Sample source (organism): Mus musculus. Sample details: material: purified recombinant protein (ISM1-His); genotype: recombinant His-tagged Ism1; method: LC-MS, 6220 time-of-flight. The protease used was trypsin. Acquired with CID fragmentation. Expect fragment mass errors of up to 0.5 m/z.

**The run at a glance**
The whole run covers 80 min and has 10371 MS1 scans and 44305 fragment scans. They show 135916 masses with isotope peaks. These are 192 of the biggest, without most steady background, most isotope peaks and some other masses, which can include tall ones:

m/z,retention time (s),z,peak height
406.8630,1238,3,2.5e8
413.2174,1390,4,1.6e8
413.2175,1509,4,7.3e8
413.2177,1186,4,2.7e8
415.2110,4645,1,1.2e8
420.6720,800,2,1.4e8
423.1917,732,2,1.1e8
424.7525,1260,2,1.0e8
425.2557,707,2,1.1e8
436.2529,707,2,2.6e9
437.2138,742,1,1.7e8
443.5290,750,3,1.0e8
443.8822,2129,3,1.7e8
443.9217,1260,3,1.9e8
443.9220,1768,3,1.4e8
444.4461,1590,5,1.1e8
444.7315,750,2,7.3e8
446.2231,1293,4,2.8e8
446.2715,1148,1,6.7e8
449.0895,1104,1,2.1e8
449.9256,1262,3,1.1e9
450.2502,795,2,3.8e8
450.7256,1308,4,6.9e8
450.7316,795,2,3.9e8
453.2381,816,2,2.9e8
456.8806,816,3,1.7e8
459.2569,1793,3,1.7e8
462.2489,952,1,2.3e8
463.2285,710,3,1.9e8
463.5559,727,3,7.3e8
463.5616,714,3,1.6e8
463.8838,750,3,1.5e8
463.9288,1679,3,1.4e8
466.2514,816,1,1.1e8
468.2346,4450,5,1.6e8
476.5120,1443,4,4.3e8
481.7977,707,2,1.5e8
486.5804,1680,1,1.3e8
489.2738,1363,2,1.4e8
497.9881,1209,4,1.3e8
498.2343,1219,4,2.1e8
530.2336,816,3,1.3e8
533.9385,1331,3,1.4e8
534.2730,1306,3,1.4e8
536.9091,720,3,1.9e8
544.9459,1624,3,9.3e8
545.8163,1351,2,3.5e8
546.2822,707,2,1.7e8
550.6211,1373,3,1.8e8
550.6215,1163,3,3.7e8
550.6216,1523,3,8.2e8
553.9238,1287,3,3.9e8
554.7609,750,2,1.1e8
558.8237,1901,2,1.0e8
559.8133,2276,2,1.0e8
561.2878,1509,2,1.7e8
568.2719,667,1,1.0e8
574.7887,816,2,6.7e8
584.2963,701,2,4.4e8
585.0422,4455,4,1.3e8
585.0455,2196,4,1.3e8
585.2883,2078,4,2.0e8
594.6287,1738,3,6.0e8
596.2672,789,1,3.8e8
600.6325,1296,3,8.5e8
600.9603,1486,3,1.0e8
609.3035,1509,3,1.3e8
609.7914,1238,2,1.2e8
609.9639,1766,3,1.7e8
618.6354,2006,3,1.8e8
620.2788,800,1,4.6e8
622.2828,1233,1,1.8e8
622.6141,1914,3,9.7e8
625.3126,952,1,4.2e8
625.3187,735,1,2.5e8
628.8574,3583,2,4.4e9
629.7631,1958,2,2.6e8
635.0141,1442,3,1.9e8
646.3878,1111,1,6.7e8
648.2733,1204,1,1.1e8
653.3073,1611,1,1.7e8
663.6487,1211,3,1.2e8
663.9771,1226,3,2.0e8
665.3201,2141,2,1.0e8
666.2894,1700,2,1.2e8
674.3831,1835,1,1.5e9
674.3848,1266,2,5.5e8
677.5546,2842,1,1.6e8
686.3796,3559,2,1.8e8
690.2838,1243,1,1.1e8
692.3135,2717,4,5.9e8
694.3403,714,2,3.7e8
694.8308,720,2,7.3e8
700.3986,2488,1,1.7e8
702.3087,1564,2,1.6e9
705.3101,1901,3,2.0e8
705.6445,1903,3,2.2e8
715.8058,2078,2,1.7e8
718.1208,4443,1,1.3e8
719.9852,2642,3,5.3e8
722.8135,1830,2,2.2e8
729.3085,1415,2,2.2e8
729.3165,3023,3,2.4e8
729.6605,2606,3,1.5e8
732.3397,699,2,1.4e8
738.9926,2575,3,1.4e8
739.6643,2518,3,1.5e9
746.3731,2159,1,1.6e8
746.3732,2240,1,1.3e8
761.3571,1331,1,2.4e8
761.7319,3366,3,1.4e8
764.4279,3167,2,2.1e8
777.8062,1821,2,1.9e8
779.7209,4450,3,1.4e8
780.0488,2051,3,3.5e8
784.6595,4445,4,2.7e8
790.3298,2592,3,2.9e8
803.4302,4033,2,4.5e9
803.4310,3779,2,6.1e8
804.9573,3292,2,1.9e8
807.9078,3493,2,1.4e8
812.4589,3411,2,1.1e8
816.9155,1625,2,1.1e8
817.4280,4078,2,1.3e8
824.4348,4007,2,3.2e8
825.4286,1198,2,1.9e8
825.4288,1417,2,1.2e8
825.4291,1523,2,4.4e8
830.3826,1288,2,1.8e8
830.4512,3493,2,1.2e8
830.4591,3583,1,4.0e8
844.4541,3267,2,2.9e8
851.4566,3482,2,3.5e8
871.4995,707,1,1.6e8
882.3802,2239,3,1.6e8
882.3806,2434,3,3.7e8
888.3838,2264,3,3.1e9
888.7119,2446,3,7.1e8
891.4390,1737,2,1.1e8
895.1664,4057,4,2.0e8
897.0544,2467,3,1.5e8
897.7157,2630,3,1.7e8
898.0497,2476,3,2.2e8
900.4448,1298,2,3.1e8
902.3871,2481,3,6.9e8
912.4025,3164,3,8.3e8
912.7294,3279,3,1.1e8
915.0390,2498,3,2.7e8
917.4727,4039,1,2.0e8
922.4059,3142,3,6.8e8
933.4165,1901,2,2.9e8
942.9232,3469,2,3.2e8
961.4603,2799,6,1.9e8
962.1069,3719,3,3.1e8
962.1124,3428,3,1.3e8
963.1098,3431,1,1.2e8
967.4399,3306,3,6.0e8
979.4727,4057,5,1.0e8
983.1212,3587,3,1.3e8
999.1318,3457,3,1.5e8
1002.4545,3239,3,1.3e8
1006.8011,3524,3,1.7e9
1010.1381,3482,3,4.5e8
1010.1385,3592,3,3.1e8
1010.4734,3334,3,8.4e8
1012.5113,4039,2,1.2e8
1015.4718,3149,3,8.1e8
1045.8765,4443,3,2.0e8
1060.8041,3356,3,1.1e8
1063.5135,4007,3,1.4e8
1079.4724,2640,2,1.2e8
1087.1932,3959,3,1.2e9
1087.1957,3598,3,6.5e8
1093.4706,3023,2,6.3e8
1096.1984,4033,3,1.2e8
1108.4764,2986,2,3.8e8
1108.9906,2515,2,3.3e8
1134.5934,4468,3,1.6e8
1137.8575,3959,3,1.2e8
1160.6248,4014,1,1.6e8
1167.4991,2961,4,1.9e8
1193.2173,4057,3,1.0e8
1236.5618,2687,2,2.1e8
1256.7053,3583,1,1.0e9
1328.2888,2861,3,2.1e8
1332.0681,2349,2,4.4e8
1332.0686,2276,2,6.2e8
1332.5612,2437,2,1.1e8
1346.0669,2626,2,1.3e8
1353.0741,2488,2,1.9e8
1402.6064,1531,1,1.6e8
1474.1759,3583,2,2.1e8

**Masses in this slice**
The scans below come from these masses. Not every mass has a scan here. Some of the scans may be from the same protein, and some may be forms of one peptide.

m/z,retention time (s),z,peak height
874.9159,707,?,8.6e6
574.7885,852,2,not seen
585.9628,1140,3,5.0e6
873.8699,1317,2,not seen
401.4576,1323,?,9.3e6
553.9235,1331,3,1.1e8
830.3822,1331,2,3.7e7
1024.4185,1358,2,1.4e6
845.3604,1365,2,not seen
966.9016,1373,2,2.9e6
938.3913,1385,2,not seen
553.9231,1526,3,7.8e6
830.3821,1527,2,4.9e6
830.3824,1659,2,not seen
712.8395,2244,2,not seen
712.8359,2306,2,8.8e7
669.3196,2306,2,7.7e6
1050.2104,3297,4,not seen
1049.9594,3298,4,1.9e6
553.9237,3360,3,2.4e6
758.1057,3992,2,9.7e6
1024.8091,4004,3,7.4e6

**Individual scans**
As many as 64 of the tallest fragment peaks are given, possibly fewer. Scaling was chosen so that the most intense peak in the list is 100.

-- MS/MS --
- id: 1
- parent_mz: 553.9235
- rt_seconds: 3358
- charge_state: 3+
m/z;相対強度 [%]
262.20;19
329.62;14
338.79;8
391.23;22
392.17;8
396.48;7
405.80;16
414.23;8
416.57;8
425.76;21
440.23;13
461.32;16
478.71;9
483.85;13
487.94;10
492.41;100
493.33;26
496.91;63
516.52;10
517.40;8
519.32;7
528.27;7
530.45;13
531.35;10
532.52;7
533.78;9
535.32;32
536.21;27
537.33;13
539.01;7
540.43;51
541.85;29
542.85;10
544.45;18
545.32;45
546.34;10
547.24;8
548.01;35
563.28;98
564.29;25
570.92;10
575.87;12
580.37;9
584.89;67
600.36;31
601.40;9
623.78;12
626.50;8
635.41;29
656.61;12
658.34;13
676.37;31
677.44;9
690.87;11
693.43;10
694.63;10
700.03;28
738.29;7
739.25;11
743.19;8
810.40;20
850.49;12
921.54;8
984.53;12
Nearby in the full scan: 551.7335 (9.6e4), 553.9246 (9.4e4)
Call: TRSC[+71.0371]GYAC[+71.0371]IATESR
Probability correct: 0.90
Peaks accounted for:
y_2: 262.20
y_3: 391.23
y_4: 492.41
y_5: 563.28
y_6: 676.37
y_6++: 338.79
y_7: 850.49
y_7++: 425.76
y_8: 921.54
y_8++: 461.32
b_4: 519.32
b_7: 810.40
b_7++: 405.80
b_8: 984.53
b_10++: 584.89
b_11++: 635.41
b_12++: 700.03
b_13++: 743.19
y_5-H2O: 545.32
b_8-H2O++: 483.85
b_9-H2O++: 540.43
b_10-H2O++: 575.87
b_11-H2O++: 626.50
b_12-H2O++: 690.87
y_11++ or y_6-H2O: 658.34
prec-H2O+++: 548.01
y_3 iso1: 392.17
y_4 iso1: 493.33
y_5-H2O iso1: 546.34
y_5 iso1: 564.29
y_6 iso1: 677.44

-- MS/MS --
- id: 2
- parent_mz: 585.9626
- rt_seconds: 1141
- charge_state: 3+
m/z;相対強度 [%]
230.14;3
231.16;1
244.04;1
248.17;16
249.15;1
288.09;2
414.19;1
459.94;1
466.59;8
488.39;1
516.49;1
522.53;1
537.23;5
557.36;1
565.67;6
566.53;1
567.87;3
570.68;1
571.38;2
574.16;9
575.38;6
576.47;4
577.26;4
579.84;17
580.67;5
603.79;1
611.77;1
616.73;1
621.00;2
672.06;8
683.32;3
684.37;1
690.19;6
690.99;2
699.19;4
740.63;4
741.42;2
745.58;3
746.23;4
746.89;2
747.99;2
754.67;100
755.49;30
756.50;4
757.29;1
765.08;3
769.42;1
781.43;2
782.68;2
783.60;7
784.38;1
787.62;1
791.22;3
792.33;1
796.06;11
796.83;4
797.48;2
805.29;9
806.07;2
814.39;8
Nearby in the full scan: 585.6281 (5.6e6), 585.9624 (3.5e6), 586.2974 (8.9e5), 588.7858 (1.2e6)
Call: GWDRPAPGHRTFETK at M+1
Probability correct: 0.99
Peaks accounted for:
y_2: 248.17
y_11++: 621.00
y_12+++: 466.59
b_6: 683.32
b_13++: 754.67
b_14++: 805.29
y_2-H2O: 230.14
b_14-H2O++: 796.06
prec-H2O+++: 579.84
b_6 iso1: 684.37

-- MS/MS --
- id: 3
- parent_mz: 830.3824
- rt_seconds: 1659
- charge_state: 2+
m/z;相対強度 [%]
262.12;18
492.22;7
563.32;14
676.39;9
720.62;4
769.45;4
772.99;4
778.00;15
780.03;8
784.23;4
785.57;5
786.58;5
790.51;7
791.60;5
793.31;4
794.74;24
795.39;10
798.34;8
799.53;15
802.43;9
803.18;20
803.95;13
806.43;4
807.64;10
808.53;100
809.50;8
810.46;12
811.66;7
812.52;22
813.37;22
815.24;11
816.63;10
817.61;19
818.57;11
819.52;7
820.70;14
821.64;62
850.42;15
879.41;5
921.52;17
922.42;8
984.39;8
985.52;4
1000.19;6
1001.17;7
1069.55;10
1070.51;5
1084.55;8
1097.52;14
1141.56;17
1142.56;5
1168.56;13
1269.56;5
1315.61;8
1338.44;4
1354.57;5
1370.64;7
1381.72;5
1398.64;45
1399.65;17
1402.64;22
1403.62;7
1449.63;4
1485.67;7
Same neutral mass as scan 1, at another charge, but 28 min earlier. The peaks in common include that scan's b_7, b_8, y_2, y_4, y_5, y_6, y_7 and y_8.
Call: TRSC[+71.0371]GYAC[+71.0371]IATESR
Probability correct: 0.90
Peaks accounted for:
y_2: 262.12
y_4: 492.22
y_5: 563.32
y_6: 676.39
y_7: 850.42
y_8: 921.52
y_9: 1084.55
y_10: 1141.56
y_11: 1315.61
y_12: 1402.64
y_13++: 780.03
b_7: 810.46
b_8: 984.39
b_9: 1097.52
b_10: 1168.56
b_11: 1269.56
b_12: 1398.64
b_13: 1485.67
b_7-NH3: 793.31
b_12-NH3: 1381.72
a_9: 1069.55
a_12: 1370.64
prec-H2O++: 821.64
y_8 iso1: 922.42
b_8 iso1: 985.52
y_10 iso1: 1142.56
b_12 iso1: 1399.65
y_12 iso1: 1403.62

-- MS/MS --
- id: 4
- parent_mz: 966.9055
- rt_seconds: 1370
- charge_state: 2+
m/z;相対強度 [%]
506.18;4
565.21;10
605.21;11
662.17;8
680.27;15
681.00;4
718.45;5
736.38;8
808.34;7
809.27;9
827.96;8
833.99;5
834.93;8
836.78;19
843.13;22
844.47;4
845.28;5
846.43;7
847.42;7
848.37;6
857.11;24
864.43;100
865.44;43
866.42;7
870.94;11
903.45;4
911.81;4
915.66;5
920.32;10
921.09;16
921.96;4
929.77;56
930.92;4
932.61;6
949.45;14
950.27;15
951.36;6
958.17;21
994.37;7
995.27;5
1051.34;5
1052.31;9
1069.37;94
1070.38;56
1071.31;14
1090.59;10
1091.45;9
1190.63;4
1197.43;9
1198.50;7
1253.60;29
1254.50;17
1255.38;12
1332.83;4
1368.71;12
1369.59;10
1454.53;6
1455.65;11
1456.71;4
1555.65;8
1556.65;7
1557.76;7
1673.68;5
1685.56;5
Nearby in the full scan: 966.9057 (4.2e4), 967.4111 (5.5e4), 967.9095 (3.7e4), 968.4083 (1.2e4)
Call: TFETKEQPEYDSTDGEG
Probability correct: 0.99
Peaks accounted for:
y_6: 565.21
y_7: 680.27
y_10: 1069.37
y_11: 1197.43
y_13: 1454.53
y_14: 1555.65
b_6: 736.38
b_7: 864.43
b_9: 1090.59
b_10: 1253.60
b_11: 1368.71
b_12: 1455.65
b_13: 1556.65
b_16++: 929.77
y_7-H2O: 662.17
y_10-H2O: 1051.34
b_6-H2O: 718.45
b_7-H2O: 846.43
y_15++ or y_8: 843.13
prec-H2O++: 958.17
b_7 iso1: 865.44
y_10 iso1: 1070.38
y_11 iso1: 1198.50
b_10 iso1: 1254.50
b_11 iso1: 1369.59
b_12 iso1: 1456.71
b_13 iso1: 1557.76

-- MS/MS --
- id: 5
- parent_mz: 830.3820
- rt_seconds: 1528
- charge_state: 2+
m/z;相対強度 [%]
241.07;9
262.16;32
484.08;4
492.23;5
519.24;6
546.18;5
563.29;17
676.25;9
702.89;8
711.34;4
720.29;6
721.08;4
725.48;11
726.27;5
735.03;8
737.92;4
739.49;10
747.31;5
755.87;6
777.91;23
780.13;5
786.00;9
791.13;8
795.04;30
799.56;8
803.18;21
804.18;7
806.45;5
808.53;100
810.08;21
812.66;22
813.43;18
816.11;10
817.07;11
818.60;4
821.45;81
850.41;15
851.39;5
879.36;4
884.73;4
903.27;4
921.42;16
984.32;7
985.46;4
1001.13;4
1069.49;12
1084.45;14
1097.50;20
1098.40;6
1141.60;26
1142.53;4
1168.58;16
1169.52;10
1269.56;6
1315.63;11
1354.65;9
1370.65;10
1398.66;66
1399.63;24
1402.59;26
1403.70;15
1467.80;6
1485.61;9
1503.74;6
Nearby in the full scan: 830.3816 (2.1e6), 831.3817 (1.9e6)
The same neutral mass as scan 1, at another charge, but 30 min earlier. Shared peaks include scan 1's b_4, b_8, y_2, y_4, y_5, y_6, y_7 and y_8.
Call: TRSC[+71.0371]GYAC[+71.0371]IATESR
Probability correct: 0.90
Peaks accounted for:
y_2: 262.16
y_4: 492.23
y_5: 563.29
y_6: 676.25
y_7: 850.41
y_8: 921.42
y_9: 1084.45
y_10: 1141.60
y_11: 1315.63
y_12: 1402.59
y_13++: 780.13
b_4: 519.24
b_6: 739.49
b_8: 984.32
b_9: 1097.50
b_10: 1168.58
b_11: 1269.56
b_12: 1398.66
b_13: 1485.61
y_5-NH3: 546.18
b_2-NH3: 241.07
a_6: 711.34
a_9: 1069.49
a_12: 1370.65
prec-H2O++: 821.45
y_7 iso1: 851.39
b_8 iso1: 985.46
b_9 iso1: 1098.40
y_10 iso1: 1142.53
b_10 iso1: 1169.52
b_12 iso1: 1399.63
y_12 iso1: 1403.70

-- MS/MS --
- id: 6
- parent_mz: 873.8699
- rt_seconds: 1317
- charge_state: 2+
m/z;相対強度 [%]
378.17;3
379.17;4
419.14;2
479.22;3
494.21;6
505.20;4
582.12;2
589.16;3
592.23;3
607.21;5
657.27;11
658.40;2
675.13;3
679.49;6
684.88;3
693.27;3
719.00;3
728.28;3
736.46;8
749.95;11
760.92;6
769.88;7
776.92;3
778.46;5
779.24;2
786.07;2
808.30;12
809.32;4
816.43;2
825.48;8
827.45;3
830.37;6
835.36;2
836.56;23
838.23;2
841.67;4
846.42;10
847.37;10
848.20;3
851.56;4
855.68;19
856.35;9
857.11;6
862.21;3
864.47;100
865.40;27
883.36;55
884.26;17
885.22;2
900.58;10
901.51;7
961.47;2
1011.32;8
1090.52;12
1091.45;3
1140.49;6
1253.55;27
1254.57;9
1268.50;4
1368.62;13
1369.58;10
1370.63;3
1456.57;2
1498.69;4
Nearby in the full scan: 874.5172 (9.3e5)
Compared with scan 4, the neutral mass is about 186.07 Da lighter. Shared peaks include scan 4's b_6, b_7, b_9, b_10 and b_11. Moved by the same mass, divided by the ion's charge: that scan's b_16++ to 836.56 (b_14++ here), y_6 to 379.17 (y_4 here), y_7 to 494.21 (y_5 here), y_10 to 883.36 (y_8 here), y_11 to 1011.32 (y_9 here).
Call: TFETKEQPEYDSTDG
Probability correct: 0.99
Peaks accounted for:
y_4: 379.17
y_5: 494.21
y_6: 657.27
y_8: 883.36
y_9: 1011.32
y_10: 1140.49
y_11: 1268.50
y_12: 1369.58
y_13: 1498.69
y_13++: 749.95
b_3: 378.17
b_4: 479.22
b_5: 607.21
b_6: 736.46
b_7: 864.47
b_8: 961.47
b_9: 1090.52
b_10: 1253.55
b_11: 1368.62
b_14++: 836.56
b_7-H2O: 846.42
b_7-NH3: 847.37
y_6 iso1: 658.40
b_7-NH3 iso1: 848.20
b_7 iso1: 865.40
y_8 iso1: 884.26
b_9 iso1: 1091.45
b_10 iso1: 1254.57
y_12 iso1: 1370.63

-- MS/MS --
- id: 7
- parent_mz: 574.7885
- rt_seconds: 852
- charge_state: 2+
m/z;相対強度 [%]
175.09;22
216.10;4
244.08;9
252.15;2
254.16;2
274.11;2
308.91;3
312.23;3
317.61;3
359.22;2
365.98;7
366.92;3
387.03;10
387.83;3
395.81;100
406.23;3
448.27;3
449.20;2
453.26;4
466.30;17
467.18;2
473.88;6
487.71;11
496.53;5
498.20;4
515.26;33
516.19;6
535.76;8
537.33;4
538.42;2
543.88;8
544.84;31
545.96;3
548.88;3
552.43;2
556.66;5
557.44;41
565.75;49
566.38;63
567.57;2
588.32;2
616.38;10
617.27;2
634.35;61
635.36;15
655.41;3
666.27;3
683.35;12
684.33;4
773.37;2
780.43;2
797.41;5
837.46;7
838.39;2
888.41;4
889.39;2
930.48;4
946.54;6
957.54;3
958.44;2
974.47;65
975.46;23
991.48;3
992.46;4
Call: GWDRPAPGHR
Probability correct: 0.99
Peaks accounted for:
y_1: 175.09
y_2: 312.23
y_4: 466.30
y_5: 537.33
y_6: 634.35
y_7++: 395.81
y_8++: 453.26
b_2: 244.08
b_3: 359.22
b_4: 515.26
b_6: 683.35
b_7: 780.43
b_8: 837.46
b_9: 974.47
b_9++: 487.71
y_4-H2O: 448.27
y_6-H2O: 616.38
b_4-NH3: 498.20
b_6-NH3: 666.27
b_9-NH3: 957.54
a_2: 216.10
prec-H2O++: 565.75
y_4 iso1: 467.18
b_4 iso1: 516.19
y_5 iso1: 538.42
y_6 iso1: 635.36
b_6 iso1: 684.33
b_8 iso1: 838.39
b_9-NH3 iso1: 958.44
b_9 iso1: 975.46

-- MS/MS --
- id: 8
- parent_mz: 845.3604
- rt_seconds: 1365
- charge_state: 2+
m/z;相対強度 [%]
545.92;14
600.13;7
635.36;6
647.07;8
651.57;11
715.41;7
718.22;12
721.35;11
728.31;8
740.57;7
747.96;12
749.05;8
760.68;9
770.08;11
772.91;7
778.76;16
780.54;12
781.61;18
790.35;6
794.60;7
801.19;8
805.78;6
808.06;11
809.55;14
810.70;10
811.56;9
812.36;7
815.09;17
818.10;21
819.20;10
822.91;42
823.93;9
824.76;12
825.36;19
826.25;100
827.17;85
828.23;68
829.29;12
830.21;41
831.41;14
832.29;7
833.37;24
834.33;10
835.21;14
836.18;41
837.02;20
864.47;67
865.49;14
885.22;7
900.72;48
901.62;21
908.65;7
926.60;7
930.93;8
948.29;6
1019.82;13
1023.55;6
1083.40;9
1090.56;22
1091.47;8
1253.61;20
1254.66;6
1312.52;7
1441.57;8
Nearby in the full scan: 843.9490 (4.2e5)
Against scan 6, this peptide measures about 57.02 Da lighter. Shared peaks include that scan's b_7, b_9 and b_10. Shifted by that mass: scan 6's y_6 to 600.13 (y_5 here), y_8 to 826.25 (y_7 here), y_10 to 1083.40 (y_9 here), y_12 to 1312.52 (y_11 here), y_13 to 1441.57 (y_12 here).
Call: TFETKEQPEYDSTD
Probability correct: 0.99
Peaks accounted for:
y_5: 600.13
y_7: 826.25
y_9: 1083.40
y_11: 1312.52
y_12: 1441.57
y_12++: 721.35
b_7: 864.47
b_9: 1090.56
b_9++: 545.92
b_10: 1253.61
b_6-H2O: 718.22
prec-H2O++: 836.18
b_7 iso1: 865.49
b_9 iso1: 1091.47
b_10 iso1: 1254.66

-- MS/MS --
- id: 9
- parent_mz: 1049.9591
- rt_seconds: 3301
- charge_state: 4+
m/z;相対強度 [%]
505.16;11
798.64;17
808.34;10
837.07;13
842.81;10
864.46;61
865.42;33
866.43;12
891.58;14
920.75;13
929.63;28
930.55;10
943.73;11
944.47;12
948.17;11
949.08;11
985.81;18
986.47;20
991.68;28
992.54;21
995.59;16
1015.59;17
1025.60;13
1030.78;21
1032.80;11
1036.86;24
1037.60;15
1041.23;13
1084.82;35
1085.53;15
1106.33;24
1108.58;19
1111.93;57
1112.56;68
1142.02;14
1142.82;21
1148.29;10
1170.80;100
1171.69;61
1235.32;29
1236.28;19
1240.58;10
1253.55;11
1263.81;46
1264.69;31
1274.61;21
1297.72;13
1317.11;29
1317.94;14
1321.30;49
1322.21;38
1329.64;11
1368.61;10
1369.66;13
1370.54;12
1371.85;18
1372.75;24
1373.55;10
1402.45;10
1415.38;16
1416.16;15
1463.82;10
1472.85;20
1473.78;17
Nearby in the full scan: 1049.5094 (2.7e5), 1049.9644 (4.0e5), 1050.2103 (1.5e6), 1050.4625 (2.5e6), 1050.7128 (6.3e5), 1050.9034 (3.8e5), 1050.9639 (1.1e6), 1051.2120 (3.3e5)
Against scan 4, this peptide measures about 2264.01 Da heavier. Recurring here: scan 4's b_7, b_10, b_11 and b_16++.
Call: TFETKEQPEYDSTDGEGDWSLWSVC[+71.0371]SVTC[+71.0371]GN[+0.9840]GNQKR
Probability correct: 0.60
Next best: TFETKEQPEYDSTDGEGDWSLWSVC[+71.0371]SVTC[+71.0371]GNGN[+0.9840]QKR [0.15]; TFETKEQPEYDSTDGEGDWSLWSVC[+71.0371]SVTC[+71.0371]GNGNQ[+0.9840]KR [0.05]; none of these [0.20]
Peaks accounted for, taking the likeliest candidate:
y_14++: 798.64
y_15++: 891.58
y_17++: 991.68
y_18++: 1084.82
y_19++: 1142.02
y_20++: 1170.80
y_22++: 1263.81
y_23++: 1321.30
y_24++: 1371.85
y_25++: 1415.38
y_29+++: 1111.93
y_34+++: 1317.11
b_7: 864.46
b_10: 1253.55
b_11: 1368.61
b_16++: 929.63
b_18++: 1015.59
b_19++: 1108.58
b_8-NH3: 944.47
y_16++ or y_8: 948.17
y_26++ or b_25-H2O++: 1472.85
b_7 iso1: 865.42

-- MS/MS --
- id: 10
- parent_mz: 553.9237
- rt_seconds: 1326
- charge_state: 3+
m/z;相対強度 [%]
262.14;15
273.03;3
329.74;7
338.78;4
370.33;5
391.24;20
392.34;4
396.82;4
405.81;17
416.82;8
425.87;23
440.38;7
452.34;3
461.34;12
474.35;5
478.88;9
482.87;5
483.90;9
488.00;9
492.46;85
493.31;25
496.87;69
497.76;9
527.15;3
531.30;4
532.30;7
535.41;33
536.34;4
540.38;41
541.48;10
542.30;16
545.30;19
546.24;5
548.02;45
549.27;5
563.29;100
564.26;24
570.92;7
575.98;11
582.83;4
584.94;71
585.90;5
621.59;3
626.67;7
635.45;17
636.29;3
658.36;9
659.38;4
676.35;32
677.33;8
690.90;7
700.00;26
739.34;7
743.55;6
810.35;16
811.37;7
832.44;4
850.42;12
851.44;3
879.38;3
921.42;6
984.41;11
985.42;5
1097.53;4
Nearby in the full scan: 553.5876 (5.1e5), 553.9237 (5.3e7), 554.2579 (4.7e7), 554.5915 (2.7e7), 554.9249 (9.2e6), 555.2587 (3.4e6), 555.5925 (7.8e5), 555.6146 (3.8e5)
Same neutral mass as scan 5, at another charge, but 3 min earlier. Shared peaks include that scan's b_6, b_8, b_9, y_2, y_5, y_6, y_7 and y_8.
Call: TRSC[+71.0371]GYAC[+71.0371]IATESR
Probability correct: 0.90
Peaks accounted for:
y_2: 262.14
y_3: 391.24
y_5: 563.29
y_6: 676.35
y_6++: 338.78
y_7: 850.42
y_7++: 425.87
y_8: 921.42
y_8++: 461.34
b_6: 739.34
b_6++: 370.33
b_7: 810.35
b_7++: 405.81
b_8: 984.41
b_9: 1097.53
b_10++: 584.94
b_11++: 635.45
b_12++: 700.00
b_13++: 743.55
y_5-H2O: 545.30
y_7-H2O: 832.44
b_8-H2O++: 483.90
b_9-H2O++: 540.38
b_10-H2O++: 575.98
b_8++ or y_4: 492.46
y_11++ or y_6-H2O: 658.36
prec-H2O+++: 548.02
y_3 iso1: 392.34
y_5 iso1: 564.26
y_6 iso1: 677.33
b_7 iso1: 811.37
y_7 iso1: 851.44
b_8 iso1: 985.42

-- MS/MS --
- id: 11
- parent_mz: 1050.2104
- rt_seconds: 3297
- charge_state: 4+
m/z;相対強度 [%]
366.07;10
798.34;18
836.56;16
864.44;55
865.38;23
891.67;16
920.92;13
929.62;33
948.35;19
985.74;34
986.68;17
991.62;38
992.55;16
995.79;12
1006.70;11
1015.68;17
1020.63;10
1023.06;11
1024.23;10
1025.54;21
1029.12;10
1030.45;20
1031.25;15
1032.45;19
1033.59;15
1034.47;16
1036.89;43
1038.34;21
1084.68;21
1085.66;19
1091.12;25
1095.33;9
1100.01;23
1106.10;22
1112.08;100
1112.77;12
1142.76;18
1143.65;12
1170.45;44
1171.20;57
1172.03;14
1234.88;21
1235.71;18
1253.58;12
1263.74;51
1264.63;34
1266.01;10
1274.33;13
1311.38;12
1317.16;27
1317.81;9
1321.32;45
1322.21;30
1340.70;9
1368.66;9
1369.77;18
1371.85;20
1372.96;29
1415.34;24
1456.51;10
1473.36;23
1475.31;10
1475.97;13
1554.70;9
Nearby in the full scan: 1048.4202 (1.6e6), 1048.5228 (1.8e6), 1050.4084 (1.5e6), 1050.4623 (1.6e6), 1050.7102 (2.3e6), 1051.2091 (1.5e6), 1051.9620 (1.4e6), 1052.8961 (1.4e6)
Call: TFETKEQPEYDSTDGEGDWSLWSVC[+71.0371]SVTC[+71.0371]GN[+0.9840]GNQKR at M+1
Probability correct: 0.40
Next best: TFETKEQPEYDSTDGEGDWSLWSVC[+71.0371]SVTC[+71.0371]GNGN[+0.9840]QKR at M+1 [0.10]; none of these [0.50]
Peaks accounted for, taking the likeliest candidate:
y_8: 948.35
y_14++: 798.34
y_15++: 891.67
y_17++: 991.62
y_18++: 1084.68
y_20++: 1170.45
y_22++: 1263.74
y_23++: 1321.32
y_24++: 1371.85
y_25++: 1415.34
y_27+++: 1036.89
y_29+++: 1112.08
y_34+++: 1317.16
b_7: 864.44
b_10: 1253.58
b_11: 1368.66
b_16++: 929.62
b_18++: 1015.68
y_9-NH3: 1032.45
b_7 iso1: 865.38
y_9-NH3 iso1: 1033.59

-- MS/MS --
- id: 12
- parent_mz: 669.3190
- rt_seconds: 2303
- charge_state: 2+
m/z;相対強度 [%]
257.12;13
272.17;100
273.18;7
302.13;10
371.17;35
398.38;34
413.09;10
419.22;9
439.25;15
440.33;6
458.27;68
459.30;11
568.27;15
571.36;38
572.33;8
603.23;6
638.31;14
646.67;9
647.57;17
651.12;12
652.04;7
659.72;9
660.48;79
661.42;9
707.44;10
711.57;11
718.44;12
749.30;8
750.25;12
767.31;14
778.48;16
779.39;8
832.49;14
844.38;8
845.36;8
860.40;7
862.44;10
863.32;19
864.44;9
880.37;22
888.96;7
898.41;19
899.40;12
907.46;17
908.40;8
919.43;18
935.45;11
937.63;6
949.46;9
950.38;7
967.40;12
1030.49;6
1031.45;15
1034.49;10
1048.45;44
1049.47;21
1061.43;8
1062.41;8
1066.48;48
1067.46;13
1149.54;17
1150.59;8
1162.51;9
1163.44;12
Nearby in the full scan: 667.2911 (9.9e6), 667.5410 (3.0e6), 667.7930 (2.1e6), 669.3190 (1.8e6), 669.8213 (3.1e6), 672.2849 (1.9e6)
Call: TSDDSNFLSVPR
Probability correct: 0.99
Peaks accounted for:
y_2: 272.17
y_3: 371.17
y_4: 458.27
y_5: 571.36
y_6: 718.44
y_7: 832.49
y_8: 919.43
y_9: 1034.49
y_10: 1149.54
b_4: 419.22
b_7: 767.31
b_8: 880.37
b_9: 967.40
b_10: 1066.48
b_11: 1163.44
b_6-NH3: 603.23
b_7-H2O: 749.30
b_7-NH3: 750.25
b_8-H2O: 862.44
b_8-NH3: 863.32
b_9-H2O: 949.46
b_10-H2O: 1048.45
prec-H2O++: 660.48
y_4 iso1: 459.30
y_5 iso1: 572.33
b_8-NH3 iso1: 864.44
b_10 iso1: 1067.46
y_10 iso1: 1150.59

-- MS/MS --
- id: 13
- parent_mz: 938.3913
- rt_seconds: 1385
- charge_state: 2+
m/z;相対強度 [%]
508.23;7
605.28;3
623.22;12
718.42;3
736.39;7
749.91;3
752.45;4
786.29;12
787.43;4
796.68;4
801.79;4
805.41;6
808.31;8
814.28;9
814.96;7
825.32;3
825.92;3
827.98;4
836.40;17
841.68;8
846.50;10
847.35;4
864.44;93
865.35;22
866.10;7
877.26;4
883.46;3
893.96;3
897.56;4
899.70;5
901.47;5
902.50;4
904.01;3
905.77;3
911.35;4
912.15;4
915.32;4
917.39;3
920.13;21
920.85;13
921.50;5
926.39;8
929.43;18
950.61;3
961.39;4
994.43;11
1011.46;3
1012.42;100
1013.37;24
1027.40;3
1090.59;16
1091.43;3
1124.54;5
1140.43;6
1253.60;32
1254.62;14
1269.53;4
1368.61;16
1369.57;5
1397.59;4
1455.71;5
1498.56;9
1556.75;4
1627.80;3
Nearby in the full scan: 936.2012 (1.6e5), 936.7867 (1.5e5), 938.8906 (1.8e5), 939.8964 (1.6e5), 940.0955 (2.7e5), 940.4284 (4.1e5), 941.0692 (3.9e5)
Compared with scan 4, this peptide measures about 57.03 Da lighter. The peaks in common include that scan's b_6, b_7, b_9, b_10, b_11, b_12 and b_13. Shifted by that mass: that scan's y_6 to 508.23 (y_5 here), y_7 to 623.22 (y_6 here), y_10 to 1012.42 (y_9 here), y_11 to 1140.43 (y_10 here), y_13 to 1397.59 (y_12 here).
Call: TFETKEQPEYDSTDGE
Probability correct: 0.99
Peaks accounted for:
y_5: 508.23
y_6: 623.22
y_7: 786.29
y_8: 915.32
y_9: 1012.42
y_10: 1140.43
y_11: 1269.53
y_12: 1397.59
y_13: 1498.56
y_13++: 749.91
y_14: 1627.80
y_14++: 814.28
b_6: 736.39
b_7: 864.44
b_8: 961.39
b_9: 1090.59
b_10: 1253.60
b_11: 1368.61
b_12: 1455.71
b_13: 1556.75
y_6-H2O: 605.28
y_9-H2O: 994.43
b_6-H2O: 718.42
b_7-H2O: 846.50
a_7: 836.40
prec-H2O++: 929.43
y_7 iso1: 787.43
b_7 iso1: 865.35
y_9 iso1: 1013.37
b_9 iso1: 1091.43
b_10 iso1: 1254.62
b_11 iso1: 1369.57

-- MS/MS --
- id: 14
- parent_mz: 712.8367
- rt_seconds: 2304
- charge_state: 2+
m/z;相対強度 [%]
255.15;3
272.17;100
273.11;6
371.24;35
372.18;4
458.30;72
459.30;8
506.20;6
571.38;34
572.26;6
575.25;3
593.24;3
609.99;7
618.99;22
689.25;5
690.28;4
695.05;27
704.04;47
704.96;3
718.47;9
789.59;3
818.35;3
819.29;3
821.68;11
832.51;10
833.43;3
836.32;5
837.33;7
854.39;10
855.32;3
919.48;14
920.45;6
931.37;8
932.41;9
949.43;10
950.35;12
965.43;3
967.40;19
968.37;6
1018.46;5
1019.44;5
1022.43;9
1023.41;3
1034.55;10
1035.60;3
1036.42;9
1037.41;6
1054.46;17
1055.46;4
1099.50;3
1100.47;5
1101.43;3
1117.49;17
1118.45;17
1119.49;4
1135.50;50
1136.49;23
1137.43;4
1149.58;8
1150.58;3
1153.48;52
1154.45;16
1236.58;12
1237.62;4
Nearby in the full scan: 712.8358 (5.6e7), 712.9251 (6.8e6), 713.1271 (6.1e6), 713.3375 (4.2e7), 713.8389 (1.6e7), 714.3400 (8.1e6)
Against scan 12, this peptide measures about 87.04 Da heavier. The peaks in common include that scan's y_3, y_4, y_5, y_6, y_7, y_8, y_9 and y_10. Moved by the same mass: that scan's b_4 to 506.20 (b_5 here), b_7 to 854.39 (b_8 here), b_8 to 967.40 (b_9 here), b_9 to 1054.46 (b_10 here), b_10 to 1153.48 (b_11 here).
Call: STSDDSNFLSVPR
Probability correct: 0.99
Peaks accounted for:
y_2: 272.17
y_3: 371.24
y_4: 458.30
y_5: 571.38
y_6: 718.47
y_7: 832.51
y_8: 919.48
y_9: 1034.55
y_10: 1149.58
y_11: 1236.58
y_11++: 618.99
b_5: 506.20
b_6: 593.24
b_8: 854.39
b_9: 967.40
b_10: 1054.46
b_11: 1153.48
y_2-NH3: 255.15
b_7-H2O: 689.25
b_8-H2O: 836.32
b_8-NH3: 837.33
b_9-H2O: 949.43
b_9-NH3: 950.35
b_10-H2O: 1036.42
b_11-H2O: 1135.50
prec-H2O++: 704.04
y_3 iso1: 372.18
y_4 iso1: 459.30
y_5 iso1: 572.26
y_7 iso1: 833.43
b_8 iso1: 855.32
y_8 iso1: 920.45
b_9 iso1: 968.37
y_9 iso1: 1035.60
b_10 iso1: 1055.46
y_10 iso1: 1150.58
b_11 iso1: 1154.45
y_11 iso1: 1237.62

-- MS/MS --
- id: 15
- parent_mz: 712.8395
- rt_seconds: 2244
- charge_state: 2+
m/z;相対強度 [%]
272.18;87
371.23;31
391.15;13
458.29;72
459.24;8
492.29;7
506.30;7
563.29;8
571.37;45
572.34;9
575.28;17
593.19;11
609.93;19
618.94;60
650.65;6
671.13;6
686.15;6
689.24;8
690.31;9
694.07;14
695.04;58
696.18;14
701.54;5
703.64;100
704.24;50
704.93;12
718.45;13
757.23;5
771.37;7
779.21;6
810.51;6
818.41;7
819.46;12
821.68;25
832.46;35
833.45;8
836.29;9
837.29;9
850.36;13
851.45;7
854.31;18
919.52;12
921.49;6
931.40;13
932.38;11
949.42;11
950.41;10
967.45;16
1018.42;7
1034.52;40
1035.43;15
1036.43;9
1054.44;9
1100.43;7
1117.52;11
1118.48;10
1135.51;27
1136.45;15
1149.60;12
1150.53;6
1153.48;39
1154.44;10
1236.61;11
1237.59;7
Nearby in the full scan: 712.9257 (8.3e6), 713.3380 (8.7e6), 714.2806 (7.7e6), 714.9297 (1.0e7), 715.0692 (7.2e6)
The same precursor as scan 14. Recurring here: that scan's y_5, y_6, y_7, y_8, y_9, y_10, y_11 and y_11++.
Call: STSDDSNFLSVPR
Probability correct: 0.99
Peaks accounted for:
y_2: 272.18
y_3: 371.23
y_4: 458.29
y_5: 571.37
y_6: 718.45
y_7: 832.46
y_8: 919.52
y_9: 1034.52
y_10: 1149.60
y_11: 1236.61
y_11++: 618.94
b_4: 391.15
b_5: 506.30
b_6: 593.19
b_8: 854.31
b_9: 967.45
b_10: 1054.44
b_11: 1153.48
y_6-NH3: 701.54
y_11-H2O++: 609.93
b_7-H2O: 689.24
b_7-NH3: 690.31
b_8-H2O: 836.29
b_9-H2O: 949.42
b_11-H2O: 1135.51
y_10++ or b_6-H2O: 575.28
prec-H2O++: 703.64
y_4 iso1: 459.24
y_5 iso1: 572.34
y_7 iso1: 833.45
y_9 iso1: 1035.43
y_10 iso1: 1150.53
b_11 iso1: 1154.44
y_11 iso1: 1237.59

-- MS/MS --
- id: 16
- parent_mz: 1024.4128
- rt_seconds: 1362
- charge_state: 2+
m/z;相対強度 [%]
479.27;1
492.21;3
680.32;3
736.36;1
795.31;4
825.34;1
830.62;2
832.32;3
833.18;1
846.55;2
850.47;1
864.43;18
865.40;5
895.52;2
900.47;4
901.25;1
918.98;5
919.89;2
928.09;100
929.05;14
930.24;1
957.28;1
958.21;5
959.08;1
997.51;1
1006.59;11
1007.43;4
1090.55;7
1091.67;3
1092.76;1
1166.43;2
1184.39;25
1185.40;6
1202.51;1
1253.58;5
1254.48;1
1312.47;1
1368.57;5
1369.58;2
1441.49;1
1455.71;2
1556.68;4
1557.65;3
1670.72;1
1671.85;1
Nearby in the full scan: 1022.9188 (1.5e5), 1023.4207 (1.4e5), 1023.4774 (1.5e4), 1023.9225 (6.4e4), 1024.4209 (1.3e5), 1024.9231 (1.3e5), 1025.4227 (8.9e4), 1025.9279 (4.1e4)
Compared with scan 4, the neutral mass is about 115.01 Da heavier. Shared peaks include scan 4's b_6, b_7, b_9, b_10, b_11 and b_13. Moved by the same mass: scan 4's y_6 to 680.32 (y_7 here), y_7 to 795.31 (y_8 here), y_10 to 1184.39 (y_11 here).
Call: TFETKEQPEYDSTDGEGD
Probability correct: 0.99
Peaks accounted for:
y_5: 492.21
y_7: 680.32
y_8: 795.31
y_11: 1184.39
y_16++: 900.47
b_4: 479.27
b_6: 736.36
b_7: 864.43
b_9: 1090.55
b_10: 1253.58
b_11: 1368.57
b_13: 1556.68
y_11-H2O: 1166.43
b_7-H2O: 846.55
b_7 iso1: 865.40
b_9 iso1: 1091.67
y_11 iso1: 1185.40
b_10 iso1: 1254.48
b_11 iso1: 1369.58
b_13 iso1: 1557.65

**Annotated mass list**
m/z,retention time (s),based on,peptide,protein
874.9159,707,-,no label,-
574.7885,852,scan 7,GWDRPAPGHR,Ism1
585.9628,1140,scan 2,GWDRPAPGHRTFETK at M+1,Ism1
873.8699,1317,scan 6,TFETKEQPEYDSTDG,Ism1
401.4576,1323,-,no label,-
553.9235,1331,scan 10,TRSC[+71.0371]GYAC[+71.0371]IATESR,Ism1
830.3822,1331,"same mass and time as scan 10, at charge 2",TRSC[+71.0371]GYAC[+71.0371]IATESR,Ism1
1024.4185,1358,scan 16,TFETKEQPEYDSTDGEGD,Ism1
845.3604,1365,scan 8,TFETKEQPEYDSTD,Ism1
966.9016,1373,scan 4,TFETKEQPEYDSTDGEG,Ism1
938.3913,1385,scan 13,TFETKEQPEYDSTDGE,Ism1
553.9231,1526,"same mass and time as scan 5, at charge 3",TRSC[+71.0371]GYAC[+71.0371]IATESR,Ism1
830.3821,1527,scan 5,TRSC[+71.0371]GYAC[+71.0371]IATESR,Ism1
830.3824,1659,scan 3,TRSC[+71.0371]GYAC[+71.0371]IATESR,Ism1
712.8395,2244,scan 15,STSDDSNFLSVPR,Ism1
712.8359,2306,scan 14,STSDDSNFLSVPR,Ism1
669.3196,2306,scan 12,TSDDSNFLSVPR,Ism1
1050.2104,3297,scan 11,TFETKEQPEYDSTDGEGDWSLWSVC[+71.0371]SVTC[+71.0371]GN[+0.9840]GNQKR at M+1 (only a guess),"Ism1, if the peptide is right"
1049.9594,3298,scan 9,TFETKEQPEYDSTDGEGDWSLWSVC[+71.0371]SVTC[+71.0371]GN[+0.9840]GNQKR (uncertain),"Ism1, if the peptide is right"
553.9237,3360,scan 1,TRSC[+71.0371]GYAC[+71.0371]IATESR,Ism1
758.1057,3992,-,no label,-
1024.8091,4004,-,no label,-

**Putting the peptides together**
- Scans 1, 2, 3, 4, 5, 6, 7, 8, 10, 12, 13, 14, 15 and 16: 10 peptides of Isthmin-1 (Ism1, A2ATD1). These scans cover residues 172-212 and 231-244 of its 454 residues. Scans 9 and 11 may belong here too.